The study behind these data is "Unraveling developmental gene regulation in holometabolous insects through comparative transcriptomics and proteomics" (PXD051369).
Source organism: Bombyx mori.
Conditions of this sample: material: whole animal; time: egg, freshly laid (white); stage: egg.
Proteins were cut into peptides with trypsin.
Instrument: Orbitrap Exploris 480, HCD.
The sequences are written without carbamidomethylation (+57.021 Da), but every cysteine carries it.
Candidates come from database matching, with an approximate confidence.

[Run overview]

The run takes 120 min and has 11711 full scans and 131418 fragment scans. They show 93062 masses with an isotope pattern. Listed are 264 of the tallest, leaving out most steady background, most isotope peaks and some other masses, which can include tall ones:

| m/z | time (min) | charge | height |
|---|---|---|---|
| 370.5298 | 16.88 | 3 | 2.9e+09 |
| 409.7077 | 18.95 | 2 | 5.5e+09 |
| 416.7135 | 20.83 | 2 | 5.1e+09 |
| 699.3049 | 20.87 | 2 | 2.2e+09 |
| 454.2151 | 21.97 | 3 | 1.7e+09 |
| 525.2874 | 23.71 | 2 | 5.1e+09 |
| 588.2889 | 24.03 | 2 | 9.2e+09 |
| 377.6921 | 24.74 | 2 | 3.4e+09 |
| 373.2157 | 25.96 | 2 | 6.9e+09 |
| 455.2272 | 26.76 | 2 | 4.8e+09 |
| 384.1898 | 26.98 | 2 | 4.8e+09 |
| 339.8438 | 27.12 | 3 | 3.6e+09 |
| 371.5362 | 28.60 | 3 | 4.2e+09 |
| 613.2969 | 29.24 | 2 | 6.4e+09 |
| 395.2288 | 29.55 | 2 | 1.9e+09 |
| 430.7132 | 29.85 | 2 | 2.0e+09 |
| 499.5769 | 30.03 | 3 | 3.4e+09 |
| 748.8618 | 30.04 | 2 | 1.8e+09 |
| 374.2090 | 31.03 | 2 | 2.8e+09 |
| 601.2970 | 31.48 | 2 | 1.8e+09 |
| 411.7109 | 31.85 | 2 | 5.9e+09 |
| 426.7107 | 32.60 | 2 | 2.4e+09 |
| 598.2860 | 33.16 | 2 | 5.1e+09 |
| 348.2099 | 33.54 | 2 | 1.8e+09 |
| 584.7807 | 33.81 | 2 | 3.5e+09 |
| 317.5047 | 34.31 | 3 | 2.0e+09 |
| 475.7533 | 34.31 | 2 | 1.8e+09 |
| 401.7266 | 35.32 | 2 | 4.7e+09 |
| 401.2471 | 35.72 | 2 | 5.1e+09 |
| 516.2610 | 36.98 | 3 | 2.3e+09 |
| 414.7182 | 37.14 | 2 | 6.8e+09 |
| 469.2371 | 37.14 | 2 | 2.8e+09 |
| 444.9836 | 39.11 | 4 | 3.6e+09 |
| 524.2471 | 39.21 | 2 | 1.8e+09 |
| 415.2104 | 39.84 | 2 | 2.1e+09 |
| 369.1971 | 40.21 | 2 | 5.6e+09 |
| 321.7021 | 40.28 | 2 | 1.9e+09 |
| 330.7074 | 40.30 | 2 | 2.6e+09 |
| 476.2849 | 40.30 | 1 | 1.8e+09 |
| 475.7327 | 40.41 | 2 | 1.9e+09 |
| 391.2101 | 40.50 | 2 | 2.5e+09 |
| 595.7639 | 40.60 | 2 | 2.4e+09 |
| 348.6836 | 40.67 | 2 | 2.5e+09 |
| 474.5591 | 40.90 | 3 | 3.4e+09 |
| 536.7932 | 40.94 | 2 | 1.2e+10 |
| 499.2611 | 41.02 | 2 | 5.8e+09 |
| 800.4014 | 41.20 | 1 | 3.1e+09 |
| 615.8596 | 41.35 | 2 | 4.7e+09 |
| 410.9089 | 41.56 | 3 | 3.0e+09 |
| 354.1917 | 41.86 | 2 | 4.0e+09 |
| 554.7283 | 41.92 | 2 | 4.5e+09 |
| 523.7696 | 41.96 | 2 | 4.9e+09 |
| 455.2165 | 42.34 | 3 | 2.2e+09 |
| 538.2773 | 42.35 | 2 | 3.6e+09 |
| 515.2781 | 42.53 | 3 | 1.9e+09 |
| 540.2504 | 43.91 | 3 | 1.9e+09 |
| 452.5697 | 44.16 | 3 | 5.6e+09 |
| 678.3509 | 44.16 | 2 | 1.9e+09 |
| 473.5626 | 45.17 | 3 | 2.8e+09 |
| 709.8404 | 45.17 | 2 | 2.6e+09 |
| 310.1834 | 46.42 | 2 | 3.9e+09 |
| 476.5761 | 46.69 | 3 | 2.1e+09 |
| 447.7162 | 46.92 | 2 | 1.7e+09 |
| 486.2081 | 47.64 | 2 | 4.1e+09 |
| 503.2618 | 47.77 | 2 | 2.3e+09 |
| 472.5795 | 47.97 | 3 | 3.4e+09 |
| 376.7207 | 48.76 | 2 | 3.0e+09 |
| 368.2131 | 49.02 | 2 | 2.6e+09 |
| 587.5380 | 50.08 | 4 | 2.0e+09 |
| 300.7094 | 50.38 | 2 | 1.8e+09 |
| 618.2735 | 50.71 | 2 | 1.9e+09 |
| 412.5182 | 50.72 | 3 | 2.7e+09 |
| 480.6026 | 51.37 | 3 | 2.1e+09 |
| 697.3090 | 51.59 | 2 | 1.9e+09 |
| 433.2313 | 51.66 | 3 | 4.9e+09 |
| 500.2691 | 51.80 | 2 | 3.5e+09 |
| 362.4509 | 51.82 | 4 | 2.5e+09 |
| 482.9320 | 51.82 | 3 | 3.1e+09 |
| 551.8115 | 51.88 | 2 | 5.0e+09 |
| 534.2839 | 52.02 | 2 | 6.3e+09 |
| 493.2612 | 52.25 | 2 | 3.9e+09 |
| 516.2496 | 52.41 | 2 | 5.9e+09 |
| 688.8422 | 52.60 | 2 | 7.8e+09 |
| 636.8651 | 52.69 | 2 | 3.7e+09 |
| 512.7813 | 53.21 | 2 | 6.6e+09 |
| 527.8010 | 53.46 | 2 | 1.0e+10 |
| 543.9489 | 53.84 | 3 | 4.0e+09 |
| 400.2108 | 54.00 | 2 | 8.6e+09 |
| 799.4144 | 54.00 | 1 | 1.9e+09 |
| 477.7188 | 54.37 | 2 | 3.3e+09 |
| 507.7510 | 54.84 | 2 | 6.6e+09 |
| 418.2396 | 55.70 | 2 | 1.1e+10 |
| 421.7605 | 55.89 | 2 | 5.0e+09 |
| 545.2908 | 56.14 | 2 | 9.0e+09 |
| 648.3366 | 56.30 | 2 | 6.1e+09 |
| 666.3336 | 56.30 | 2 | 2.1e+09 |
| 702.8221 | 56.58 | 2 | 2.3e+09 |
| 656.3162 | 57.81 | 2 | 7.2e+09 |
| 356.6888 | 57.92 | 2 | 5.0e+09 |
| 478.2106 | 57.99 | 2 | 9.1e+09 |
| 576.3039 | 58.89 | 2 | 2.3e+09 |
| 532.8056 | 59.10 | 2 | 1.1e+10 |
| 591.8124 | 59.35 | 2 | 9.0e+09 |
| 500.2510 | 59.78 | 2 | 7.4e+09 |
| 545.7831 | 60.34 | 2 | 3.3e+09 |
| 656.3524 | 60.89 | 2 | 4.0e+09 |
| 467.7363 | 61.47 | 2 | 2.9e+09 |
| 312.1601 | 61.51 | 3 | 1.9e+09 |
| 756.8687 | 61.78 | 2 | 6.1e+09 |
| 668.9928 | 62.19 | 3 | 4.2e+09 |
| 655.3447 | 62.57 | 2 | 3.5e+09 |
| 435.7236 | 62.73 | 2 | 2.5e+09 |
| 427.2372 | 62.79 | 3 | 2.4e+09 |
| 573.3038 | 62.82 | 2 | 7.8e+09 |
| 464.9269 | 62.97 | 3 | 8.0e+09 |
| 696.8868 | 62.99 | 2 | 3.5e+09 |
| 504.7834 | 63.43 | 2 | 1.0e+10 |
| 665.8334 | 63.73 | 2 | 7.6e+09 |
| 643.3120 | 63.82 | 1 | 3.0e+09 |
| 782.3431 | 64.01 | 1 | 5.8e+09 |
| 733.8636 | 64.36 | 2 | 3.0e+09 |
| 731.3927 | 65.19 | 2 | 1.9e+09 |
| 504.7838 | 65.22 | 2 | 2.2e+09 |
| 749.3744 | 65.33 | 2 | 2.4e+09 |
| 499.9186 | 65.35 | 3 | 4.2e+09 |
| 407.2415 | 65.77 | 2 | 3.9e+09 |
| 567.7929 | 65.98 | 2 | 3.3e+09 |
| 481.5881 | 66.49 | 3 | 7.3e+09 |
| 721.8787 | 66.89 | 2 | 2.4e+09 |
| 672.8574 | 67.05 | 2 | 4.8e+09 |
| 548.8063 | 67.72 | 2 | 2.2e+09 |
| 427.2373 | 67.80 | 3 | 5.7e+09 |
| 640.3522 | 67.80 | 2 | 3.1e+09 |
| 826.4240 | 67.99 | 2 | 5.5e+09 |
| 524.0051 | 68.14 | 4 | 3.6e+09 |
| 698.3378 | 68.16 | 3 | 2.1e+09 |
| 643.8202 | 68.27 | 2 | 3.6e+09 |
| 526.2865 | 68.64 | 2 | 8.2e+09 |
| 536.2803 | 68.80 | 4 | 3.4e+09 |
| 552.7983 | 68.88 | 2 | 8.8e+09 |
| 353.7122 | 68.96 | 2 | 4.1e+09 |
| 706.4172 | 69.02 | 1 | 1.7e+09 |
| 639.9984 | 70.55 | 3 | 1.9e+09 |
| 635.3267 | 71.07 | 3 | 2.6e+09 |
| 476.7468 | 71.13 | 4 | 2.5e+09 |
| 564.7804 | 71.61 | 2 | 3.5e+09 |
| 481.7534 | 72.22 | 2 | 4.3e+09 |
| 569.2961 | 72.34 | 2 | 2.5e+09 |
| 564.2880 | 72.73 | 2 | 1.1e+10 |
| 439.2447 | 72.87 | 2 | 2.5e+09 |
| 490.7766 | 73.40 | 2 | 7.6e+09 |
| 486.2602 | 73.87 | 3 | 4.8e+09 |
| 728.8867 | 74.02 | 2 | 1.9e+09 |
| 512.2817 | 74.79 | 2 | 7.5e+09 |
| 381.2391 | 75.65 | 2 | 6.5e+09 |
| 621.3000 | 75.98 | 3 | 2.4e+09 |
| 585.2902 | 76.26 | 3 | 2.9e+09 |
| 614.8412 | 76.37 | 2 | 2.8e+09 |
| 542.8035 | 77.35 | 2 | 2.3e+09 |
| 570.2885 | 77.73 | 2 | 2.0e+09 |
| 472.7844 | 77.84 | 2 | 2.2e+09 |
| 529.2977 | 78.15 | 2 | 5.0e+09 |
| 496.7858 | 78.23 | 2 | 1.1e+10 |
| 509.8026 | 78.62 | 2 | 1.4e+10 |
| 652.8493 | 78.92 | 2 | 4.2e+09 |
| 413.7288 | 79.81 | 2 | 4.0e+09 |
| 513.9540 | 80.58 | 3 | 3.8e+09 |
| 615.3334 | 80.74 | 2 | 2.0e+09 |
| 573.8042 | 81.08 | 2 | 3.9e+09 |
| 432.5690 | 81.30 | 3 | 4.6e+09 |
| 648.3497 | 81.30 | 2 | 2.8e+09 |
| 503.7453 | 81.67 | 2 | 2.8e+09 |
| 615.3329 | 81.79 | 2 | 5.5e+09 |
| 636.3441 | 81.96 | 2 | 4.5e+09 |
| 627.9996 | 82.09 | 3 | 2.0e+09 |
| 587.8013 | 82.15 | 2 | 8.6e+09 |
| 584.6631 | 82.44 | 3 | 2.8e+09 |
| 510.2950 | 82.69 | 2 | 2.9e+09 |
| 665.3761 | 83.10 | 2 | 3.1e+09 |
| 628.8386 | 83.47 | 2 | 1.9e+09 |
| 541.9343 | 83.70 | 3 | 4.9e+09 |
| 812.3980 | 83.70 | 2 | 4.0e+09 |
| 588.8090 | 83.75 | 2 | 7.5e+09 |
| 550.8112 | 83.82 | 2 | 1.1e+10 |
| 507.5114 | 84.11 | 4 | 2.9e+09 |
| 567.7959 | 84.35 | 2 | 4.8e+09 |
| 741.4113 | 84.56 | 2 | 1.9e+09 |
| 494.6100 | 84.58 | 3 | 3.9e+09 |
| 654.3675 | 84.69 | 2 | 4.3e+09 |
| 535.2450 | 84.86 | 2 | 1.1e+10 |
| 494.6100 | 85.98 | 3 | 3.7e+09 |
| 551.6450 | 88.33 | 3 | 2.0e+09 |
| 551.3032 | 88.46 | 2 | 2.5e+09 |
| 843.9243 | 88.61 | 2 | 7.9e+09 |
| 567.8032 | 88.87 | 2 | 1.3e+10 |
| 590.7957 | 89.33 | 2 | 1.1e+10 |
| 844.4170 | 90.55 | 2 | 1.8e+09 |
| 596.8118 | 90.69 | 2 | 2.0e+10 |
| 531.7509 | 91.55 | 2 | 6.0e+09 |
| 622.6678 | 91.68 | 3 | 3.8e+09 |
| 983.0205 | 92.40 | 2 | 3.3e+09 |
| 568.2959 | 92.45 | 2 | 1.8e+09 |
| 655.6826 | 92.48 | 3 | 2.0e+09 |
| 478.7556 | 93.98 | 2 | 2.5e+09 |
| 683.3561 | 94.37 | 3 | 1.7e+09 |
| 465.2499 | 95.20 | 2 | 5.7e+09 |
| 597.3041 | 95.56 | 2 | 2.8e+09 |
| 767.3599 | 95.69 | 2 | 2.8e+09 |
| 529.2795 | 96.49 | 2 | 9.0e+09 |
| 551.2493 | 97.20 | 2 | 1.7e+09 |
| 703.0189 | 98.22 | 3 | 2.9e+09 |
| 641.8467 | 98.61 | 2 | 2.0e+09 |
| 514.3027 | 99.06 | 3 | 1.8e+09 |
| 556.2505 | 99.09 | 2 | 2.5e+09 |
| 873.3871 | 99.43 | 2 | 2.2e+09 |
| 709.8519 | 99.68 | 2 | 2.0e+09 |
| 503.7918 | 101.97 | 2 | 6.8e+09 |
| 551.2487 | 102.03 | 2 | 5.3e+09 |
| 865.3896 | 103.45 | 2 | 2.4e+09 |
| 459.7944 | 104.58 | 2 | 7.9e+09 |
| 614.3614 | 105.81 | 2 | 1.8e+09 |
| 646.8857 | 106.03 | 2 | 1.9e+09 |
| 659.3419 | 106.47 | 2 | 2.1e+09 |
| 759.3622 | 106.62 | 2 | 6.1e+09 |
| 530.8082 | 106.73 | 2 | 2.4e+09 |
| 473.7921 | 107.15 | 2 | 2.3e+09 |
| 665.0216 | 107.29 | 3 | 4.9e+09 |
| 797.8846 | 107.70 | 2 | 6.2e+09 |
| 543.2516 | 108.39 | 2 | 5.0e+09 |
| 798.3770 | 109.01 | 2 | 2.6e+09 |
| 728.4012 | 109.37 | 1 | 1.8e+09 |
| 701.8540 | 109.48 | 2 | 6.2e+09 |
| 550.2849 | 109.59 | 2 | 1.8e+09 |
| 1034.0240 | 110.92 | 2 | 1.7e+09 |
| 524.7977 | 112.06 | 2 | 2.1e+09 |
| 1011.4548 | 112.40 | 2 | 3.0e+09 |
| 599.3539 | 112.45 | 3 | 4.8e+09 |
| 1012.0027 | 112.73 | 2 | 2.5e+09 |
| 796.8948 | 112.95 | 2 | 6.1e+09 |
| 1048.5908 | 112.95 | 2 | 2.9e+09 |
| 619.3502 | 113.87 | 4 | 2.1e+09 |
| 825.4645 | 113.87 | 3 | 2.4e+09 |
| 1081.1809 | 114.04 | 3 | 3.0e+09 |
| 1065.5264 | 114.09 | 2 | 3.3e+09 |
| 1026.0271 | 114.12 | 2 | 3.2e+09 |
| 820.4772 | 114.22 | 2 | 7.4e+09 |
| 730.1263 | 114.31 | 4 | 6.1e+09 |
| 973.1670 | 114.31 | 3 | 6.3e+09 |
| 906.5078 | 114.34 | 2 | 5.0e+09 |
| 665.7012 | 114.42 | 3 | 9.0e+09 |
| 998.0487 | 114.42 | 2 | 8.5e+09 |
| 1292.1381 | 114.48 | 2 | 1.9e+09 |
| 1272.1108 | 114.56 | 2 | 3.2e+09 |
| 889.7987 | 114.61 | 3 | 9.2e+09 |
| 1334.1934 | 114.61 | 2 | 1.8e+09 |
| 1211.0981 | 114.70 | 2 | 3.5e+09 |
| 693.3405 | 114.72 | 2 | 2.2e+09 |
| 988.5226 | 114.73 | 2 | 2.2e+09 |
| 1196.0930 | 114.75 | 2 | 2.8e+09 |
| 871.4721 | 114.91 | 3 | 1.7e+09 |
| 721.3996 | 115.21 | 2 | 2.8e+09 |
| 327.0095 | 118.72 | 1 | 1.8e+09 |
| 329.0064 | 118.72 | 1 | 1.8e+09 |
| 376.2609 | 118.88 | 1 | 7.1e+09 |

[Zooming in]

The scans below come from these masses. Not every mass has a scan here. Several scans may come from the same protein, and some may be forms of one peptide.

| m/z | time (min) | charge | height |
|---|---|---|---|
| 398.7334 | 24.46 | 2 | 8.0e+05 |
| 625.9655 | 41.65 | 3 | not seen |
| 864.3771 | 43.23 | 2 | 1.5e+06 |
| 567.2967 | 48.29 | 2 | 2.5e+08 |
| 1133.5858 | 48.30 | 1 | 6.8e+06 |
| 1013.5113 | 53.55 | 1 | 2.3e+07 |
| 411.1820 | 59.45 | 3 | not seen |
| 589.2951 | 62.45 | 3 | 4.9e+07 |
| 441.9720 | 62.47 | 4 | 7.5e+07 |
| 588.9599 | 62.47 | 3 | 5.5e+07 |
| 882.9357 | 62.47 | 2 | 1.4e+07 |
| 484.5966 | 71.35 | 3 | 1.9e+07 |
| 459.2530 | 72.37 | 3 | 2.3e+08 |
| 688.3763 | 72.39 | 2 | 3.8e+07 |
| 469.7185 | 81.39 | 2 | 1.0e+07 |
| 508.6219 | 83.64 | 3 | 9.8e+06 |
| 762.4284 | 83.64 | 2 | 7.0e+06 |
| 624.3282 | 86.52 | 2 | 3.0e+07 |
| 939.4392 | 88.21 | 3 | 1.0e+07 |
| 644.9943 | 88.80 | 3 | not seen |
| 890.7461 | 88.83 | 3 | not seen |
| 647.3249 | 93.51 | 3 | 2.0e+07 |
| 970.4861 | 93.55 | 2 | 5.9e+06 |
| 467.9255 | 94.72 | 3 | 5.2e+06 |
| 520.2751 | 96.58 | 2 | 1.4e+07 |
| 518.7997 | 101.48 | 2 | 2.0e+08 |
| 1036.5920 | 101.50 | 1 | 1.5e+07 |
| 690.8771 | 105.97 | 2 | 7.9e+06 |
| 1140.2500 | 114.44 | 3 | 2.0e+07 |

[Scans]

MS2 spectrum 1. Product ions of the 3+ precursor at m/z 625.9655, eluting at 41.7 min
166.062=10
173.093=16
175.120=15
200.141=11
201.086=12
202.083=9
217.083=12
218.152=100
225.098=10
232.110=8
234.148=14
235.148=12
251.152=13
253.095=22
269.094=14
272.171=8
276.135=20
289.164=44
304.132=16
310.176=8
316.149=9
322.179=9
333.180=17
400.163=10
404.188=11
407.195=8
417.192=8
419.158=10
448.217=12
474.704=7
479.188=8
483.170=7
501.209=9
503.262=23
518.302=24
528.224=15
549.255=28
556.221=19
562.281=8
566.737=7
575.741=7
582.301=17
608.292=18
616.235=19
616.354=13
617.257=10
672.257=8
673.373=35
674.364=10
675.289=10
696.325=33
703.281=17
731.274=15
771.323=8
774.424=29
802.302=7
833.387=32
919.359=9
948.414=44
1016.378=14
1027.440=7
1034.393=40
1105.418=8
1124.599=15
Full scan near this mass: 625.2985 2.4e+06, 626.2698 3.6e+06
Annotation: -
Putative peptide: no reliable match

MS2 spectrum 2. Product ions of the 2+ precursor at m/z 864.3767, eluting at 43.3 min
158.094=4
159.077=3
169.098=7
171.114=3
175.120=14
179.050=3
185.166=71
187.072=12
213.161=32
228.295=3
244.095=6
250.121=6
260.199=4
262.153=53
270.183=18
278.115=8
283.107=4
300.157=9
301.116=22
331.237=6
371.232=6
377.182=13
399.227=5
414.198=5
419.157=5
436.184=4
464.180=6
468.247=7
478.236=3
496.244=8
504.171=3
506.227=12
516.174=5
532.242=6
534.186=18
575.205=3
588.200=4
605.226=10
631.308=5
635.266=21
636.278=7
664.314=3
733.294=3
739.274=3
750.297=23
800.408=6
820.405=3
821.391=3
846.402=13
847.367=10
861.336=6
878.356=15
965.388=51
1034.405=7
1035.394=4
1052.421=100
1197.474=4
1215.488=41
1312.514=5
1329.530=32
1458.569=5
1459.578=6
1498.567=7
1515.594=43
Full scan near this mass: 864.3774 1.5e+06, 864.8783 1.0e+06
Annotation:
y1-NH3 158.094
GE-CO internal 159.077
LG internal 171.114
y1 175.120
a2 185.166
GE internal 187.072
b2 213.161
EN internal 244.095
NY-CO internal 250.121
y2 262.153
b3 270.183
NY internal 278.115
GEN-H2O internal 283.107
LGE internal 300.157
GEN internal 301.116
a4 371.232
y3 377.182
b4 399.227
LGEN internal 414.198
GENY internal 464.180
b5-NH3 496.244
y4 506.227
y5 635.266
y6 750.297
y7-NH3 861.336
y7 878.356
y8 965.388
y9-H2O 1034.405
y9-NH3 1035.394
y9 1052.421
y10-H2O 1197.474
y10 1215.488
y11-NH3 1312.514
y11 1329.530
y12 1458.569
y12 13C 1459.578
y13-NH3 1498.567
y13 1515.594
Putative peptide: VLGENYSSQDEEDSR
Posterior probability: 0.99
Source protein: 116 kDa U5 small nuclear ribonucleoprotein component (A0A8R1WP07)

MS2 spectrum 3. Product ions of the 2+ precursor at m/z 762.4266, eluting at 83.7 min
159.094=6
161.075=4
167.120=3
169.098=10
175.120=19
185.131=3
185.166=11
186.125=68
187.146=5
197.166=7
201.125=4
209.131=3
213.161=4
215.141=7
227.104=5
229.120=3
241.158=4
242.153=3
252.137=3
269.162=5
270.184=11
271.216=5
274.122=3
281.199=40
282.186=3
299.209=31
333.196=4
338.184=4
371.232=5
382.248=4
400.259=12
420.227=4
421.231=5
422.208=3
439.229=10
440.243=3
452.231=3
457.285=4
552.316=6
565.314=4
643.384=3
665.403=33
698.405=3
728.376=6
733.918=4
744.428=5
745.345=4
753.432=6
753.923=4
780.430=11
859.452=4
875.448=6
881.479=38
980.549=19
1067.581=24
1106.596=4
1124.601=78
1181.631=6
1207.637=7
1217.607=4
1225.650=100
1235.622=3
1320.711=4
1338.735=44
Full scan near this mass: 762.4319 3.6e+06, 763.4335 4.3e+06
Annotation:
b2-NH3 169.098
y1 175.120
b2 186.125
LT-CO internal 187.146
VT internal 201.125
LT internal 215.141
DL internal 229.120
a3 271.216
b3-H2O 281.199
b3-NH3 282.186
b3 299.209
y2 338.184
b4-H2O 382.248
b4 400.259
b9-H2O++ 421.231
y3-NH3 422.208
y3 439.229
b5 457.285
y4 552.316
b7 643.384
y5 665.403
y13++ 733.918
b8 744.428
precursor-H2O++ 753.432
precursor-NH3++ 753.923
y6 780.430
b9 859.452
y7 881.479
y8 980.549
y9 1067.581
y10-H2O 1106.596
y10 1124.601
y11-H2O 1207.637
y11 1225.650
y12 1338.735
Putative peptide: GKLTGSVTDLITYR
Posterior probability: 0.99
Source protein: Ferritin (Q06FJ5)

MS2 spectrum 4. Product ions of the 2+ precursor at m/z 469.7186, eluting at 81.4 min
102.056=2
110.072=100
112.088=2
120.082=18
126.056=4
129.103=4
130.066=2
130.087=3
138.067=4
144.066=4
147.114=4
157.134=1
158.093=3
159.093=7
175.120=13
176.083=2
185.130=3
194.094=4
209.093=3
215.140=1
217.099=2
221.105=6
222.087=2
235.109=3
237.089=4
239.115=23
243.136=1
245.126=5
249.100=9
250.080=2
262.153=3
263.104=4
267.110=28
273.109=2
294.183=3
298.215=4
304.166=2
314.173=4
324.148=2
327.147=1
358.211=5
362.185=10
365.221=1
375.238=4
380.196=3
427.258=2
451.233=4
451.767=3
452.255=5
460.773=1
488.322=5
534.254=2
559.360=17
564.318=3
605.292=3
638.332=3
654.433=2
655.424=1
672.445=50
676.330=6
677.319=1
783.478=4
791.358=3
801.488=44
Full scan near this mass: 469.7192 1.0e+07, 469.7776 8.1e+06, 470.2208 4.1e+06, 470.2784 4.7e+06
Annotation:
E immonium 102.056
R-NH3 immonium 112.088
F immonium 120.082
y1-NH3 158.093
y1 175.120
a2 235.109
b2 263.104
y2 304.166
y4 534.254
y5 605.292
y6 676.330
y7 791.358
Putative peptide: FDAATEER
Posterior probability: 0.90
Source protein: Ferritin (Q06FJ5)

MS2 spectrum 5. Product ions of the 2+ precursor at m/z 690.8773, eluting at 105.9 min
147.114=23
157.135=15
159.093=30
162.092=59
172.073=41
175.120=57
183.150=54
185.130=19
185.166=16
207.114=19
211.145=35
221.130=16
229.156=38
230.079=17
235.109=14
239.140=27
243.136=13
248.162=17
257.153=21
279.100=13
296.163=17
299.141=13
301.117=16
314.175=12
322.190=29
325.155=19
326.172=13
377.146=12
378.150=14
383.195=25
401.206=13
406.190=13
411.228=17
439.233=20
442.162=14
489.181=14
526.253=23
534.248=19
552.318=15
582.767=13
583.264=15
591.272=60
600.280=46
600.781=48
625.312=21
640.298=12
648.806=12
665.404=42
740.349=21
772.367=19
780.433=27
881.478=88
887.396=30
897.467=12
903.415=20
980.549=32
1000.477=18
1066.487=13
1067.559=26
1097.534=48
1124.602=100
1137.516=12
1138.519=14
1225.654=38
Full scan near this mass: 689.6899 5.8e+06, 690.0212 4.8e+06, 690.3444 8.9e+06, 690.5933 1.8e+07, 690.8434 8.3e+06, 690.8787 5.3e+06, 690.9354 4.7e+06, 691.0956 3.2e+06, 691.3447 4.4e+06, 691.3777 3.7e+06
Against scan 3, the neutral mass is about 143.10 Da lighter. Recurring here: that scan's y3, y4, y5, y6, y7, y8, y10 and y11. Moved by the same mass: scan 3's b4 to 257.153 (b2 here).
Annotation:
y1 175.120
a2 229.156
b2-H2O 239.140
b2 257.153
b3-H2O 296.163
b3 314.175
b4-H2O 383.195
b4 401.206
y3 439.233
y4 552.318
y5 665.404
y6 780.433
y7 881.478
y8 980.549
y10 1124.602
y11 1225.654
Putative peptide: (+42.01)-LTGSVTDLITYR
Posterior probability: 0.85
Source protein: Ferritin (Q06FJ5)

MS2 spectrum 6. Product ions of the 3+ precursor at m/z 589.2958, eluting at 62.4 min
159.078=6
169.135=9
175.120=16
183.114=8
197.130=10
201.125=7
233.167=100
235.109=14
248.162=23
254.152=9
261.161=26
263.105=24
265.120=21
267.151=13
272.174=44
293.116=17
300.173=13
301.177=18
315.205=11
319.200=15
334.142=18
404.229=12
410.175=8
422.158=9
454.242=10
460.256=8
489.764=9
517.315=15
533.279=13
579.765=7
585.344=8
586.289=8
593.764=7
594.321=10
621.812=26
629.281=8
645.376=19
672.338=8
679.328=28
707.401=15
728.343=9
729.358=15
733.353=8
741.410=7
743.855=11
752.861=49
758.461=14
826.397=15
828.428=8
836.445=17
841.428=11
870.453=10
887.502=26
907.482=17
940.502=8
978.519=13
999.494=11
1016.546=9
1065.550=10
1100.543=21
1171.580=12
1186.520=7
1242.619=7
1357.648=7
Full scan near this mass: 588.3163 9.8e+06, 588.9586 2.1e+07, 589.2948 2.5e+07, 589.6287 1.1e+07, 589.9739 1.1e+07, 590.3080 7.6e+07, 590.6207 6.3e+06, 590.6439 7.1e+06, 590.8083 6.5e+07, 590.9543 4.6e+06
Annotation:
a2 233.167
y2 248.162
b2 261.161
y3 319.200
FDA internal 334.142
FFD internal 410.175
y10++ 586.289
y11++ 621.812
y12++ 679.328
y6 741.410
y13-H2O++ 743.855
y13++ 752.861
y14++ 826.397
y7 870.453
y8 999.494
y9 1100.543
y10 1171.580
y11 1242.619
y12 1357.648
Putative peptide: LFFDAATEEREHATK isolated at M+1
Posterior probability: 0.99
Source protein: Ferritin (Q06FJ5)

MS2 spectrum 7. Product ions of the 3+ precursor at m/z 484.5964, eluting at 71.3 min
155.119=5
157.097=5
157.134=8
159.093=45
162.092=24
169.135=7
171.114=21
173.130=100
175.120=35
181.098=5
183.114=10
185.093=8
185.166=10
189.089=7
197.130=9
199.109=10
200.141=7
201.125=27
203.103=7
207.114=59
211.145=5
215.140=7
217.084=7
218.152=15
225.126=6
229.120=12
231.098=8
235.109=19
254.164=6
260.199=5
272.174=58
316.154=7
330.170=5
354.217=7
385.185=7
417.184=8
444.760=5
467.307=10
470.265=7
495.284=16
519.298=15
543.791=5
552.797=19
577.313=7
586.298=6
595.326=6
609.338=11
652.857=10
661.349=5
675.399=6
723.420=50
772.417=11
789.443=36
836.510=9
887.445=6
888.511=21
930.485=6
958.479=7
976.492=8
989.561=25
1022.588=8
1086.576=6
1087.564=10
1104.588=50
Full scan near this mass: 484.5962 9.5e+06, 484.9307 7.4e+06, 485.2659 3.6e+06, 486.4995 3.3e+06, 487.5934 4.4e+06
Annotation:
y3++ 183.114
y2-H2O 200.141
y2-NH3 201.125
a2 207.114
y2 218.152
b2 235.109
SID internal 316.154
IDT internal 330.170
y8++ 444.760
y9++ 495.284
y5 519.298
y10-H2O++ 543.791
y10++ 552.797
y11++ 609.338
y12++ 652.857
y6 675.399
y7-NH3 772.417
y7 789.443
y8 888.511
y9 989.561
y10-H2O 1086.576
b10 1087.564
y10 1104.588
Putative peptide: FSIDTVNRPGFAK
Posterior probability: 0.99
Source protein: Ferritin (Q06FJ5)

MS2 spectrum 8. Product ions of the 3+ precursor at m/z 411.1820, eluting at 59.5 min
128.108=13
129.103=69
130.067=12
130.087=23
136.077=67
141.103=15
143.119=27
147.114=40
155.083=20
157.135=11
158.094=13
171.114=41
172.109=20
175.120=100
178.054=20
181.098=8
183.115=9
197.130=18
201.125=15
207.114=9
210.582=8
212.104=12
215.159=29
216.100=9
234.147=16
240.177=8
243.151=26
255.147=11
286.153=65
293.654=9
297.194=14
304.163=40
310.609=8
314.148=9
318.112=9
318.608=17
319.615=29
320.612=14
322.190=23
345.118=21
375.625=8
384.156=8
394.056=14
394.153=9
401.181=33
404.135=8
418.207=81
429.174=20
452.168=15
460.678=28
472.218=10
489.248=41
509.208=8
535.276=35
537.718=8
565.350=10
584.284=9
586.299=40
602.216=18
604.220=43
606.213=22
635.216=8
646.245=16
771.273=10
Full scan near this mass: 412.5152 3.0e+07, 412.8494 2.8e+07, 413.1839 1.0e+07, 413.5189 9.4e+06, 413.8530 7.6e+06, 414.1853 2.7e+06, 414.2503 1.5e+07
Annotation: -
Putative peptide: unknown

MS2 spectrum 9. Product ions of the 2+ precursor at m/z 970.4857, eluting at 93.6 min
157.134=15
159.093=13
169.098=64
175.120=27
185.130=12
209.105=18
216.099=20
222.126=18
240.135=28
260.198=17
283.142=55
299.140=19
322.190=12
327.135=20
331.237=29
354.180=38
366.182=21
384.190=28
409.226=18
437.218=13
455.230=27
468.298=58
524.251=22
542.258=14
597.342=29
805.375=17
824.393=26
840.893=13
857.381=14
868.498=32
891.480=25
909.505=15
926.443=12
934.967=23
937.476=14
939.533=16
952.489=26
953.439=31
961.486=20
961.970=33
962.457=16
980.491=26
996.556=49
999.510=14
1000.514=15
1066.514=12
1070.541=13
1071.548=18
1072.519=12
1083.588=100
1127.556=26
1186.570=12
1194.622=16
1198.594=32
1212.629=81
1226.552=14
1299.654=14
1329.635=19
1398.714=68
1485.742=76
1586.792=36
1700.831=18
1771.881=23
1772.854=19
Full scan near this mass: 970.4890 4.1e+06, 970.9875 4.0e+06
Annotation:
AL-CO internal 157.134
W immonium 159.093
b2 169.098
AL internal 185.130
HA internal 209.105
NT internal 216.099
b3-H2O 222.126
b3 240.135
y2 260.198
PAN internal 283.142
HAL internal 322.190
y3 331.237
b4 354.180
PANT internal 384.190
b5-H2O 437.218
b5 455.230
y4 468.298
b6-H2O 524.251
b6 542.258
y5 597.342
b16++ 805.375
b17++ 840.893
b8 857.381
y8 868.498
y18-NH3++ 926.443
y18++ 934.967
y9 939.533
precursor-H2O++ 961.486
precursor-NH3++ 961.970
y10 996.556
y11 1083.588
y12-H2O 1194.622
y12 1212.629
y13 1398.714
y14 1485.742
y15 1586.792
y16 1700.831
y17 1771.881
Putative peptide: APANTSWESGASALEHALK
Posterior probability: 0.99
Source protein: Ferritin (Q06FJ5)

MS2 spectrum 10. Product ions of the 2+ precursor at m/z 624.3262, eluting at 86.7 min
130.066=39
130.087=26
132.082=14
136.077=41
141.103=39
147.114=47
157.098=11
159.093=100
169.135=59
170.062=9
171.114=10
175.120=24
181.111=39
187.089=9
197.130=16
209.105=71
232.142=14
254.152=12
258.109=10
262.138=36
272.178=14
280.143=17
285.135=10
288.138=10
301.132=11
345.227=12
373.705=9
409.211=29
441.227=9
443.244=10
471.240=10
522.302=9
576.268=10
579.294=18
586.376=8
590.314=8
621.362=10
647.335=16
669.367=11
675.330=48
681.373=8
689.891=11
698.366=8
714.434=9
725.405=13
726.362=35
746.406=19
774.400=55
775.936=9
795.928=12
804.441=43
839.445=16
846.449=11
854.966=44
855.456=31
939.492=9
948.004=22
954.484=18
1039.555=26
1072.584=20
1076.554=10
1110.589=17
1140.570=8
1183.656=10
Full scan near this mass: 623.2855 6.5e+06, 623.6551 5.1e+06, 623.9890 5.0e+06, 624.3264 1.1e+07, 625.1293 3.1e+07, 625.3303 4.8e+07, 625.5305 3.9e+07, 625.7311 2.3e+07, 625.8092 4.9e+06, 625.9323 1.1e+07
Annotation:
y1-NH3 130.087
y1 147.114
a2 181.111
b2 209.105
b3 280.143
y3 409.211
y4 522.302
b6 579.294
y5 669.367
a7 698.366
b7 726.362
b8 839.445
y9 1039.555
y10 1110.589
Putative peptide: HAALGEFIFDK
Posterior probability: 0.99
Source protein: Ferritin (Q06FJ5)

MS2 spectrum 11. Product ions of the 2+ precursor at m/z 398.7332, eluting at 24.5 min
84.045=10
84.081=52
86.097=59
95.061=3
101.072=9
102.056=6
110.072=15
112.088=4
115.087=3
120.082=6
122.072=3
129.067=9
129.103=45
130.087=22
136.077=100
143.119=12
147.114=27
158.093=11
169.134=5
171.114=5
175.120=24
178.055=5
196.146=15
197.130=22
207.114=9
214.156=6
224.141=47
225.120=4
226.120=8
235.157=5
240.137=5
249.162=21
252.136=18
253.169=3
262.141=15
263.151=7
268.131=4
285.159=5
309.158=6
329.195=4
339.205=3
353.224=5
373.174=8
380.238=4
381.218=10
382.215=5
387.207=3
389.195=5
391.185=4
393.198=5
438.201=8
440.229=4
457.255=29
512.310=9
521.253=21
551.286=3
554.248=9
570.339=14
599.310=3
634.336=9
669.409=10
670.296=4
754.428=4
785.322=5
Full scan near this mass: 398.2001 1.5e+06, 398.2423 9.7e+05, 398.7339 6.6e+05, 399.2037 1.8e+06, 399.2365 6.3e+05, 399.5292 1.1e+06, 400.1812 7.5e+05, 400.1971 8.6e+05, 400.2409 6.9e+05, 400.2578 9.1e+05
Annotation: -
Putative peptide: no peptide assigned

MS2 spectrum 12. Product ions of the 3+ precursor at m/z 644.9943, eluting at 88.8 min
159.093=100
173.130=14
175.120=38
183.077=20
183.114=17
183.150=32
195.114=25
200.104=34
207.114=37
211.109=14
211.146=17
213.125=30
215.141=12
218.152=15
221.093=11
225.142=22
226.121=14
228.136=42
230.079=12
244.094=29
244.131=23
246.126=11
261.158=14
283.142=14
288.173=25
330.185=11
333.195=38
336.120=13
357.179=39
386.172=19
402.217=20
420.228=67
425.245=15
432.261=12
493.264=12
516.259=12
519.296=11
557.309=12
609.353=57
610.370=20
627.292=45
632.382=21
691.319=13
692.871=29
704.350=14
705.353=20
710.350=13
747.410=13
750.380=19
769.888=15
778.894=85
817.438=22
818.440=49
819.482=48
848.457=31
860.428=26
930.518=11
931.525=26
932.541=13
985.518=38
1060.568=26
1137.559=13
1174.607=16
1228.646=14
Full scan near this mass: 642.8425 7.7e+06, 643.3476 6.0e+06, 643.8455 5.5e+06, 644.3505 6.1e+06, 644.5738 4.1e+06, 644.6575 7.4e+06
Annotation: -
Putative peptide: unassigned

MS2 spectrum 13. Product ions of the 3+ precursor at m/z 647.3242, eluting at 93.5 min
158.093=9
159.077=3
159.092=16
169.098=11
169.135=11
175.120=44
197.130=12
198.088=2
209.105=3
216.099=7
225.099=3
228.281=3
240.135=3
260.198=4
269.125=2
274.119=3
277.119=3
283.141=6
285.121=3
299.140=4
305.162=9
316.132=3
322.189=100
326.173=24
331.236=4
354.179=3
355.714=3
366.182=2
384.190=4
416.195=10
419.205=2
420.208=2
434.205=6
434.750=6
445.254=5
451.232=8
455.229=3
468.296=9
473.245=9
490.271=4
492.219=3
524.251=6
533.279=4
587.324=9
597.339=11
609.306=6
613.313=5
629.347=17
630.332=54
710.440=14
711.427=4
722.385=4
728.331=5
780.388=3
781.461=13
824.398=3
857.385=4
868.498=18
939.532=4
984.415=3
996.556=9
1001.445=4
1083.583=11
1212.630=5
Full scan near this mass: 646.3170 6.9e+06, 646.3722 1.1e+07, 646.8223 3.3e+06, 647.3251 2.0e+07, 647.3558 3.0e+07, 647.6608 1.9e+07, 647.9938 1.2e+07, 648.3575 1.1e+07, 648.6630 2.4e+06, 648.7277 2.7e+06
Same neutral mass as scan 9, at another charge and at about the same time. The peaks in common include scan 9's y3, y4, y5, y8, y9, y10, y11 and y12.
Annotation:
W immonium 159.092
b2 169.098
SGA-H2O internal 198.088
SGA internal 216.099
b3 240.135
y2 260.198
PAN internal 283.141
HAL internal 322.189
y3 331.236
b4 354.179
y6++ 355.714
PANT internal 384.190
y8++ 434.750
ALEH internal 451.232
b5 455.229
y4 468.296
y10-NH3++ 490.271
b6-H2O 524.251
y5 597.339
b7 728.331
y7 781.461
b8 857.385
y8 868.498
y9 939.532
b10-NH3 984.415
y10 996.556
b10 1001.445
y11 1083.583
y12 1212.630
Putative peptide: APANTSWESGASALEHALK
Posterior probability: 0.99
Source protein: Ferritin (Q06FJ5)

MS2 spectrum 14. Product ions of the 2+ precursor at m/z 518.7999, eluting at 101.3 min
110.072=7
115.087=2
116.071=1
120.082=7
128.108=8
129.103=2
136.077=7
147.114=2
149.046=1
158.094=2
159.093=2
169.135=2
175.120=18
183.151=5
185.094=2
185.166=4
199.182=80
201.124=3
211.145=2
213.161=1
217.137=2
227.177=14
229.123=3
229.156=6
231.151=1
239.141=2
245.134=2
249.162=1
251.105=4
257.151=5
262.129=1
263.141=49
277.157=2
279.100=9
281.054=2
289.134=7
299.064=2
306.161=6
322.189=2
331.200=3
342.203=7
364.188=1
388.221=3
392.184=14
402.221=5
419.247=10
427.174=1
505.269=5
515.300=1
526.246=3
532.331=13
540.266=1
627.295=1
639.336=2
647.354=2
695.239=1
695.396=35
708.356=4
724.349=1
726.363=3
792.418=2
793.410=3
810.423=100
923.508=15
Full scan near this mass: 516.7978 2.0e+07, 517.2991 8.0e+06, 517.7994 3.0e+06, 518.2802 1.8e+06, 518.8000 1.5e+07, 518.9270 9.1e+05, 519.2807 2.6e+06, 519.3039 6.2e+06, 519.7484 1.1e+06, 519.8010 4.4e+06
Annotation:
Y immonium 136.077
y1-NH3 158.094
y1 175.120
a2 199.182
LM-CO internal 217.137
b2 227.177
LM internal 245.134
YL-CO internal 249.162
DY-CO internal 251.105
YL internal 277.157
DY internal 279.100
y2-NH3 289.134
y2 306.161
b3 342.203
IDY internal 392.184
y3-NH3 402.221
y3 419.247
b4 505.269
y4-NH3 515.300
y4 532.331
y5 695.396
y6-H2O 792.418
y6 810.423
y7 923.508
Putative peptide: LIDYLLMR
Posterior probability: 0.99
Source protein: Ferritin (Q06FJ5)

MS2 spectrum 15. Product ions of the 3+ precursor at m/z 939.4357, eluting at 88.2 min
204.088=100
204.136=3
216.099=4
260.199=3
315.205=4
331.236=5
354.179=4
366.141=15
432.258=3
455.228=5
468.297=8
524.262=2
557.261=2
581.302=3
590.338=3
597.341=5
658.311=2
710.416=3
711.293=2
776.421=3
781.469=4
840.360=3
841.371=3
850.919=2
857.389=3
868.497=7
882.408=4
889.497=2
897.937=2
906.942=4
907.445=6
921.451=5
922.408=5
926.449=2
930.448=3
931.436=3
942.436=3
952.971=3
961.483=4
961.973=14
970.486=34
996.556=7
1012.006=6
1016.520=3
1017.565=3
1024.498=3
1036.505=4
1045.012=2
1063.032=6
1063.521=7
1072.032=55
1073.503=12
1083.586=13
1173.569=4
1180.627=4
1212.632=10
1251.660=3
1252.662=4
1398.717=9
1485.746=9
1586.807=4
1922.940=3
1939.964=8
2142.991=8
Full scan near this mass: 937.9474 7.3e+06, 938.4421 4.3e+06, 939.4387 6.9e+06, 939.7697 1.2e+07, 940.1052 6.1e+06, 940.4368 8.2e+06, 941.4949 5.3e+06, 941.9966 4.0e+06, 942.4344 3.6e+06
Annotation:
HexNAc oxonium 204.088
NT internal 216.099
y2 260.199
y3 331.236
b4 354.179
HexHexNAc oxonium 366.141
b5 455.228
y4 468.297
y5 597.341
y7 781.469
b8-NH3 840.360
y16++ 850.919
b8 857.389
y8 868.497
y18-NH3++ 926.449
Y0++ 970.486
y10 996.556
Y1++ 1072.032
y11 1083.586
Y2++ 1173.569
y12 1212.632
y13 1398.717
y14 1485.746
y15 1586.807
Y0 1939.964
Putative peptide: APANTSWESGASALEHALK, glycosylated (about 876 Da of glycan, composition uncertain)
Posterior probability: 0.90
Source protein: Ferritin (Q06FJ5)

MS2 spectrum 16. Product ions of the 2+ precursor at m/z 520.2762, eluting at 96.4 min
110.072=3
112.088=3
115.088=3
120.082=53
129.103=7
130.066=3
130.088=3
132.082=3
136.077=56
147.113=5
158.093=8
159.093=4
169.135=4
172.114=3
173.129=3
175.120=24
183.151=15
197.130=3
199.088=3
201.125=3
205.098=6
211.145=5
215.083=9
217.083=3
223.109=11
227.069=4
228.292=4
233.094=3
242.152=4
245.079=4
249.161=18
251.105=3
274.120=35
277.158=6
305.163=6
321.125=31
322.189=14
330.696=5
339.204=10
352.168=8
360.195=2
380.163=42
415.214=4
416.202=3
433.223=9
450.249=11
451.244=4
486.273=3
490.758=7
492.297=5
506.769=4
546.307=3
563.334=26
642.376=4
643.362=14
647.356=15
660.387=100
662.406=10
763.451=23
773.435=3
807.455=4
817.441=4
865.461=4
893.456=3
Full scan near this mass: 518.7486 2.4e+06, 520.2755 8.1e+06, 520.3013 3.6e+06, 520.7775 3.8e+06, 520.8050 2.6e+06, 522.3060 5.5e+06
Annotation:
R-NH3 immonium 112.088
Y immonium 136.077
y1-NH3 158.093
y1 175.120
y5++ 330.696
y3-NH3 433.223
y3 450.249
PLM(+15.99)K internal 486.273
y4-NH3 546.307
y4 563.334
y5-NH3 643.362
y5 660.387
Putative peptide: NYTPLM(+15.99)KR isolated at M+1
Posterior probability: 0.40
Runners-up: (+42.01)-MFGVLM(+15.99)KR (prob. 0.10)
Different peptides fit this precursor.

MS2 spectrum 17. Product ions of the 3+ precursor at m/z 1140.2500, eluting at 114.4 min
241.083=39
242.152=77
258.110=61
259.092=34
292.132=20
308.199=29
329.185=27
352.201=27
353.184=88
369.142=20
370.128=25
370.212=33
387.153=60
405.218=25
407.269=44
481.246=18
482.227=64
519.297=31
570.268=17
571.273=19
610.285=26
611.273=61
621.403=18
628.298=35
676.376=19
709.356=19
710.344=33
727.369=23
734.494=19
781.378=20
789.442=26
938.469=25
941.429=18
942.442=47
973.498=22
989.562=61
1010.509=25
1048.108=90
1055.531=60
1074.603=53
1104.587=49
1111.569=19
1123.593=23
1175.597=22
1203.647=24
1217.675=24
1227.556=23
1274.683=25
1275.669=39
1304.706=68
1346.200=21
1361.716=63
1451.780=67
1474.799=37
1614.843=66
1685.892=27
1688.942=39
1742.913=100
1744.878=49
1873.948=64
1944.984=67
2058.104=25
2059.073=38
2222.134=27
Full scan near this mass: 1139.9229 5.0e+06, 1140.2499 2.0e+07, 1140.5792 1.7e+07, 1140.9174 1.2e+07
Annotation:
b2 242.152
QE internal 258.110
QY internal 292.132
SIQ internal 329.185
b3-H2O 352.201
b3-NH3 353.184
QEE-H2O internal 369.142
b3 370.212
QEE internal 387.153
y4-NH3 405.218
b4-H2O 481.246
b4-NH3 482.227
y5 519.297
b5-H2O 610.285
b5-NH3 611.273
b5 628.298
b6-H2O 709.356
b6-NH3 710.344
b6 727.369
b7-NH3 781.378
y7 789.442
b9-H2O 938.469
y9 989.562
y10 1104.587
y11 1217.675
y12 1304.706
y25++ 1346.200
y13 1451.780
y14 1614.843
y15 1685.892
y16 1742.913
y17 1873.948
y18 1944.984
Putative peptide: QIQEEVAASIQYLAMGAYFSIDTVNRPGFAK isolated at M+1
Posterior probability: 0.95
Source protein: Ferritin (Q06FJ5)

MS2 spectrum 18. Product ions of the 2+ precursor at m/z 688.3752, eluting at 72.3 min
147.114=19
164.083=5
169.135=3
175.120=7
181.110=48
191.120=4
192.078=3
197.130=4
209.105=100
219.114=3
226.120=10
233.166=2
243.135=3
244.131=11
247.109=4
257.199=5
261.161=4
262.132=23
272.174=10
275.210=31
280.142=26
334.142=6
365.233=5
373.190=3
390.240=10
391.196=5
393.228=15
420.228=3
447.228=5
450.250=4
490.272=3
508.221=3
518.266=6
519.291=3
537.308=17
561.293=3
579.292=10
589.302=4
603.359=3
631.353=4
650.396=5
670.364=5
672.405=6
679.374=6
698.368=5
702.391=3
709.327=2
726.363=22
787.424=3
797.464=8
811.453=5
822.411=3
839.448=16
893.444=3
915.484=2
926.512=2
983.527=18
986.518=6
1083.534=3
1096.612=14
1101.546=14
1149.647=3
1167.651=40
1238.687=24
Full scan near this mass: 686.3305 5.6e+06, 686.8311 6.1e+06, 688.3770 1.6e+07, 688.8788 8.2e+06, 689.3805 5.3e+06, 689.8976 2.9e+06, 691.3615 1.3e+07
Relative to scan 10, the neutral mass is about 128.10 Da heavier. Shared peaks include scan 10's b2, b3, b6, b7, b8 and y1. Shifted by that mass: that scan's y3 to 537.308 (y4 here), y4 to 650.396 (y5 here), y5 to 797.464 (y6 here), y9 to 1167.651 (y10 here), y10 to 1238.687 (y11 here).
Annotation:
y1 147.114
a2 181.110
b2 209.105
FI-CO internal 233.166
DK internal 244.131
y2-H2O 257.199
FI internal 261.161
b3-H2O 262.132
y2 275.210
b3 280.142
GEF internal 334.142
a4 365.233
y3 390.240
b4 393.228
b8++ 420.228
LGEF internal 447.228
b5 450.250
y4-H2O 519.291
y4 537.308
b6 579.292
y5 650.396
precursor-H2O++ 679.374
a7 698.368
b7 726.363
y6 797.464
a8 811.453
b8 839.448
y7 926.512
y8 983.527
b9 986.518
b10-H2O 1083.534
y9 1096.612
b10 1101.546
y10-H2O 1149.647
y10 1167.651
y11 1238.687
Putative peptide: HAALGEFIFDKK
Posterior probability: 0.99
Source protein: Ferritin (Q06FJ5)

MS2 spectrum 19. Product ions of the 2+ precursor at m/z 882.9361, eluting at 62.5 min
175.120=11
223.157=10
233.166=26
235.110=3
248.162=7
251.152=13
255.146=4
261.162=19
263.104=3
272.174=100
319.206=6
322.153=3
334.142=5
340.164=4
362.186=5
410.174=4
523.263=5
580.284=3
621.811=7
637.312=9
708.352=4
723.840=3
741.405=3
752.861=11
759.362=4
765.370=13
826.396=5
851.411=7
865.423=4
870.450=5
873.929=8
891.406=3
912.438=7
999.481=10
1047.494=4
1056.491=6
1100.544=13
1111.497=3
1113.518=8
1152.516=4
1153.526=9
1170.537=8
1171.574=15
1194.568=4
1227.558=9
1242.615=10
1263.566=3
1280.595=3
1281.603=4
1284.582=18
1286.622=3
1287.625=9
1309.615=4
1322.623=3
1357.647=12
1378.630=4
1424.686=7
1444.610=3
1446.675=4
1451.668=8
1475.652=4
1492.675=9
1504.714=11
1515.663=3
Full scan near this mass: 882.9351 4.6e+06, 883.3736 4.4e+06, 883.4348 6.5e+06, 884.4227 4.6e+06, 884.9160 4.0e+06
Annotation:
a2 233.166
y2 248.162
b2 261.162
FDA internal 334.142
FFD internal 410.174
b4 523.263
y11++ 621.811
b12++ 723.840
y6 741.405
y13++ 752.861
b13++ 759.362
y14++ 826.396
y7 870.450
precursor-H2O++ 873.929
y9 1100.544
y10 1171.574
y11 1242.615
b11 1309.615
y12 1357.647
b12 1446.675
y13 1504.714
Putative peptide: LFFDAATEEREHATK
Posterior probability: 0.99
Source protein: Ferritin (Q06FJ5)
Another precursor seems to contribute: FSSCGGGGGSFGAGGGFGSR [z=2] - y1 175.120, b2 235.110, y6 580.284, y7 637.312, y8 708.352, y9 765.370, y10 912.438, y12 1056.491, y13 1113.518, y14 1170.537, y15 1227.558, y16 1284.582, y17 1444.610

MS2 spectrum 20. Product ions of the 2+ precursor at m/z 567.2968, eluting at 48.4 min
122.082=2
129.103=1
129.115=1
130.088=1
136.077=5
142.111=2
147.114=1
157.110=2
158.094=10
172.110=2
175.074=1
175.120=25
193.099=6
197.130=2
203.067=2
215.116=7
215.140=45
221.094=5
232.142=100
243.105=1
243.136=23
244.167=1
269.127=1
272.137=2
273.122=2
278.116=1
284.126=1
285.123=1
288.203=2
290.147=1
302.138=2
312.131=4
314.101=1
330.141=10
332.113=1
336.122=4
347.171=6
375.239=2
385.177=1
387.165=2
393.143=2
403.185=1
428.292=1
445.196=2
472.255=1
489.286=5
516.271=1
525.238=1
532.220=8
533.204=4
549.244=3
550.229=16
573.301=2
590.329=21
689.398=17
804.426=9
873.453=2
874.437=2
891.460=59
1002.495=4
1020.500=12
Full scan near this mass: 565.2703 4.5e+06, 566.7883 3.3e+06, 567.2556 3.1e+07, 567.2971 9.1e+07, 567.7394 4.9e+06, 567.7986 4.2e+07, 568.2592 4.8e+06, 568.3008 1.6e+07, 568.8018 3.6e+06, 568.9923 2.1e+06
Annotation:
R immonium 129.115
y1-H2O 157.110
y1-NH3 158.094
SD-CO internal 175.074
y1 175.120
SD internal 203.067
a2 215.140
b2 243.136
SDV-H2O internal 284.126
y2 288.203
SDV internal 302.138
ESD-H2O internal 314.101
ESD internal 332.113
y3 375.239
SDVT internal 403.185
b4 445.196
y4-NH3 472.255
y4 489.286
y5-NH3 573.301
y5 590.329
y6 689.398
y7 804.426
y8-H2O 873.453
y8-NH3 874.437
y8 891.460
y9-H2O 1002.495
y9 1020.500
Putative peptide: LESDVTNSIR
Posterior probability: 0.99
Source protein: Ferritin (Q06FJ5)

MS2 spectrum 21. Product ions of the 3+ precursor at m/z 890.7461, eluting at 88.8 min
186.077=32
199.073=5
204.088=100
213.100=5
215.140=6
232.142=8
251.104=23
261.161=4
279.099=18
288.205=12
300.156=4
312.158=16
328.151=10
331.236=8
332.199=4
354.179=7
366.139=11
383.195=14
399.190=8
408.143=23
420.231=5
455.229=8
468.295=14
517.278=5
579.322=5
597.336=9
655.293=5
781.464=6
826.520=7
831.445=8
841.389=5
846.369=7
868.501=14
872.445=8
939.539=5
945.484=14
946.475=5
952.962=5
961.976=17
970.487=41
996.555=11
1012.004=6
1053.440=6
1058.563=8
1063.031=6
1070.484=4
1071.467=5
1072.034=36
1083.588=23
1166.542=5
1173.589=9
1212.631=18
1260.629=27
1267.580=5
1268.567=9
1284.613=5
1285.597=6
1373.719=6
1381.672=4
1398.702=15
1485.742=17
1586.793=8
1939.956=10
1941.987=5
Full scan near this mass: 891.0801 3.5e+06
Annotation:
HexNAc-H2O oxonium 186.077
HexNAc oxonium 204.088
y3 331.236
b4 354.179
HexHexNAc oxonium 366.139
b5 455.229
y4 468.295
y5-H2O 579.322
y5 597.336
y7 781.464
y8 868.501
y9 939.539
Y0++ 970.487
y10 996.555
Y1++ 1072.034
y11 1083.588
y12 1212.631
y13-NH3 1381.672
y13 1398.702
y14 1485.742
y15 1586.793
Y0 1939.956
Putative peptide: APAN(+730.26)TSWESGASALEHALK
Posterior probability: 0.90
Source protein: Ferritin (Q06FJ5)

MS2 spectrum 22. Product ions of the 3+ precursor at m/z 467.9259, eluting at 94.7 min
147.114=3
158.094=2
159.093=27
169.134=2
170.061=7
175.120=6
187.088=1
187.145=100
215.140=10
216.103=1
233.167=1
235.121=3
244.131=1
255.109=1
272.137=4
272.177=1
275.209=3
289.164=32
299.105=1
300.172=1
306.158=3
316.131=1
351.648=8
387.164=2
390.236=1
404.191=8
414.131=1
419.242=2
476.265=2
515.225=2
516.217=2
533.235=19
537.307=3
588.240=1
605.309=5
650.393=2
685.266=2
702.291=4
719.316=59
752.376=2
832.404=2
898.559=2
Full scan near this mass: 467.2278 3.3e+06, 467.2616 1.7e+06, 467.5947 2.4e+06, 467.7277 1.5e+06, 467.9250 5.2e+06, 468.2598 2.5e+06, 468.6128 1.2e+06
Annotation:
y1 147.114
b2 235.121
y2 275.209
b3 306.158
y3 390.236
b4 419.242
b5 476.265
y4 537.307
b6 605.309
y5 650.393
b7 752.376
Putative peptide: (+26.02)-HAALGEFIFDKK
Posterior probability: 0.35
Source protein: Ferritin (Q06FJ5), if the peptide is right

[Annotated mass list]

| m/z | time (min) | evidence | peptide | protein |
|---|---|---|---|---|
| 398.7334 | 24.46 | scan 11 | unassigned | - |
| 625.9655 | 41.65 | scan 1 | unassigned | - |
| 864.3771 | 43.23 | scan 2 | VLGENYSSQDEEDSR | 116 kDa U5 small nuclear ribonucleoprotein component (A0A8R1WP07) |
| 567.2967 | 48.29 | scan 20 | LESDVTNSIR | Ferritin (Q06FJ5) |
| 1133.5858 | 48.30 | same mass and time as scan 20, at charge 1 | LESDVTNSIR | Ferritin (Q06FJ5) |
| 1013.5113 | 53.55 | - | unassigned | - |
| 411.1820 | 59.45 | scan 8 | unassigned | - |
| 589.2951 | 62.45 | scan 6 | LFFDAATEEREHATK isolated at M+1 | Ferritin (Q06FJ5) |
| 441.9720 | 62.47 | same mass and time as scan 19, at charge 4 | LFFDAATEEREHATK | Ferritin (Q06FJ5) |
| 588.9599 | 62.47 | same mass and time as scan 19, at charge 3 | LFFDAATEEREHATK | Ferritin (Q06FJ5) |
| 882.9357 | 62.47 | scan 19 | LFFDAATEEREHATK | Ferritin (Q06FJ5) |
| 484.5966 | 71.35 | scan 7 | FSIDTVNRPGFAK | Ferritin (Q06FJ5) |
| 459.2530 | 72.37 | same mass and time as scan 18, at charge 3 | HAALGEFIFDKK | Ferritin (Q06FJ5) |
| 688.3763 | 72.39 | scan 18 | HAALGEFIFDKK | Ferritin (Q06FJ5) |
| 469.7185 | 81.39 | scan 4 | FDAATEER | Ferritin (Q06FJ5) |
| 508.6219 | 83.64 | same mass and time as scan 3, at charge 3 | GKLTGSVTDLITYR | Ferritin (Q06FJ5) |
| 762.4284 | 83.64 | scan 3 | GKLTGSVTDLITYR | Ferritin (Q06FJ5) |
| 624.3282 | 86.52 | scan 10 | HAALGEFIFDK | Ferritin (Q06FJ5) |
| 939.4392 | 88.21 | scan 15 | APANTSWESGASALEHALK carrying about 876 Da of N-glycan of unsettled composition | Ferritin (Q06FJ5) |
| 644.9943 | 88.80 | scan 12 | unassigned | - |
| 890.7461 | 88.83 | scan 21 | APAN(+730.26)TSWESGASALEHALK | Ferritin (Q06FJ5) |
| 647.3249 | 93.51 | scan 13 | APANTSWESGASALEHALK | Ferritin (Q06FJ5) |
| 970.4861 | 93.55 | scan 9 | APANTSWESGASALEHALK | Ferritin (Q06FJ5) |
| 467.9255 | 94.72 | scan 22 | (+26.02)-HAALGEFIFDKK (only a guess) | Ferritin (Q06FJ5), if the peptide is right |
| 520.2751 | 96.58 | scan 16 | NYTPLM(+15.99)KR isolated at M+1 (only a guess) | - |
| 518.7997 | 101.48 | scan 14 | LIDYLLMR | Ferritin (Q06FJ5) |
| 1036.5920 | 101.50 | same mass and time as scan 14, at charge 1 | LIDYLLMR | Ferritin (Q06FJ5) |
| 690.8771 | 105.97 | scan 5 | (+42.01)-LTGSVTDLITYR | Ferritin (Q06FJ5) |
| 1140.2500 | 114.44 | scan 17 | QIQEEVAASIQYLAMGAYFSIDTVNRPGFAK isolated at M+1 | Ferritin (Q06FJ5) |

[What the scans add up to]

- Scans 3, 4, 5, 6, 7, 9, 10, 13, 14, 15, 17, 18, 19, 20 and 21: 11 peptides of Ferritin (Q06FJ5). These scans cover residues 48-144 and 192-203 of its 209 residues. Scan 22 may belong here too.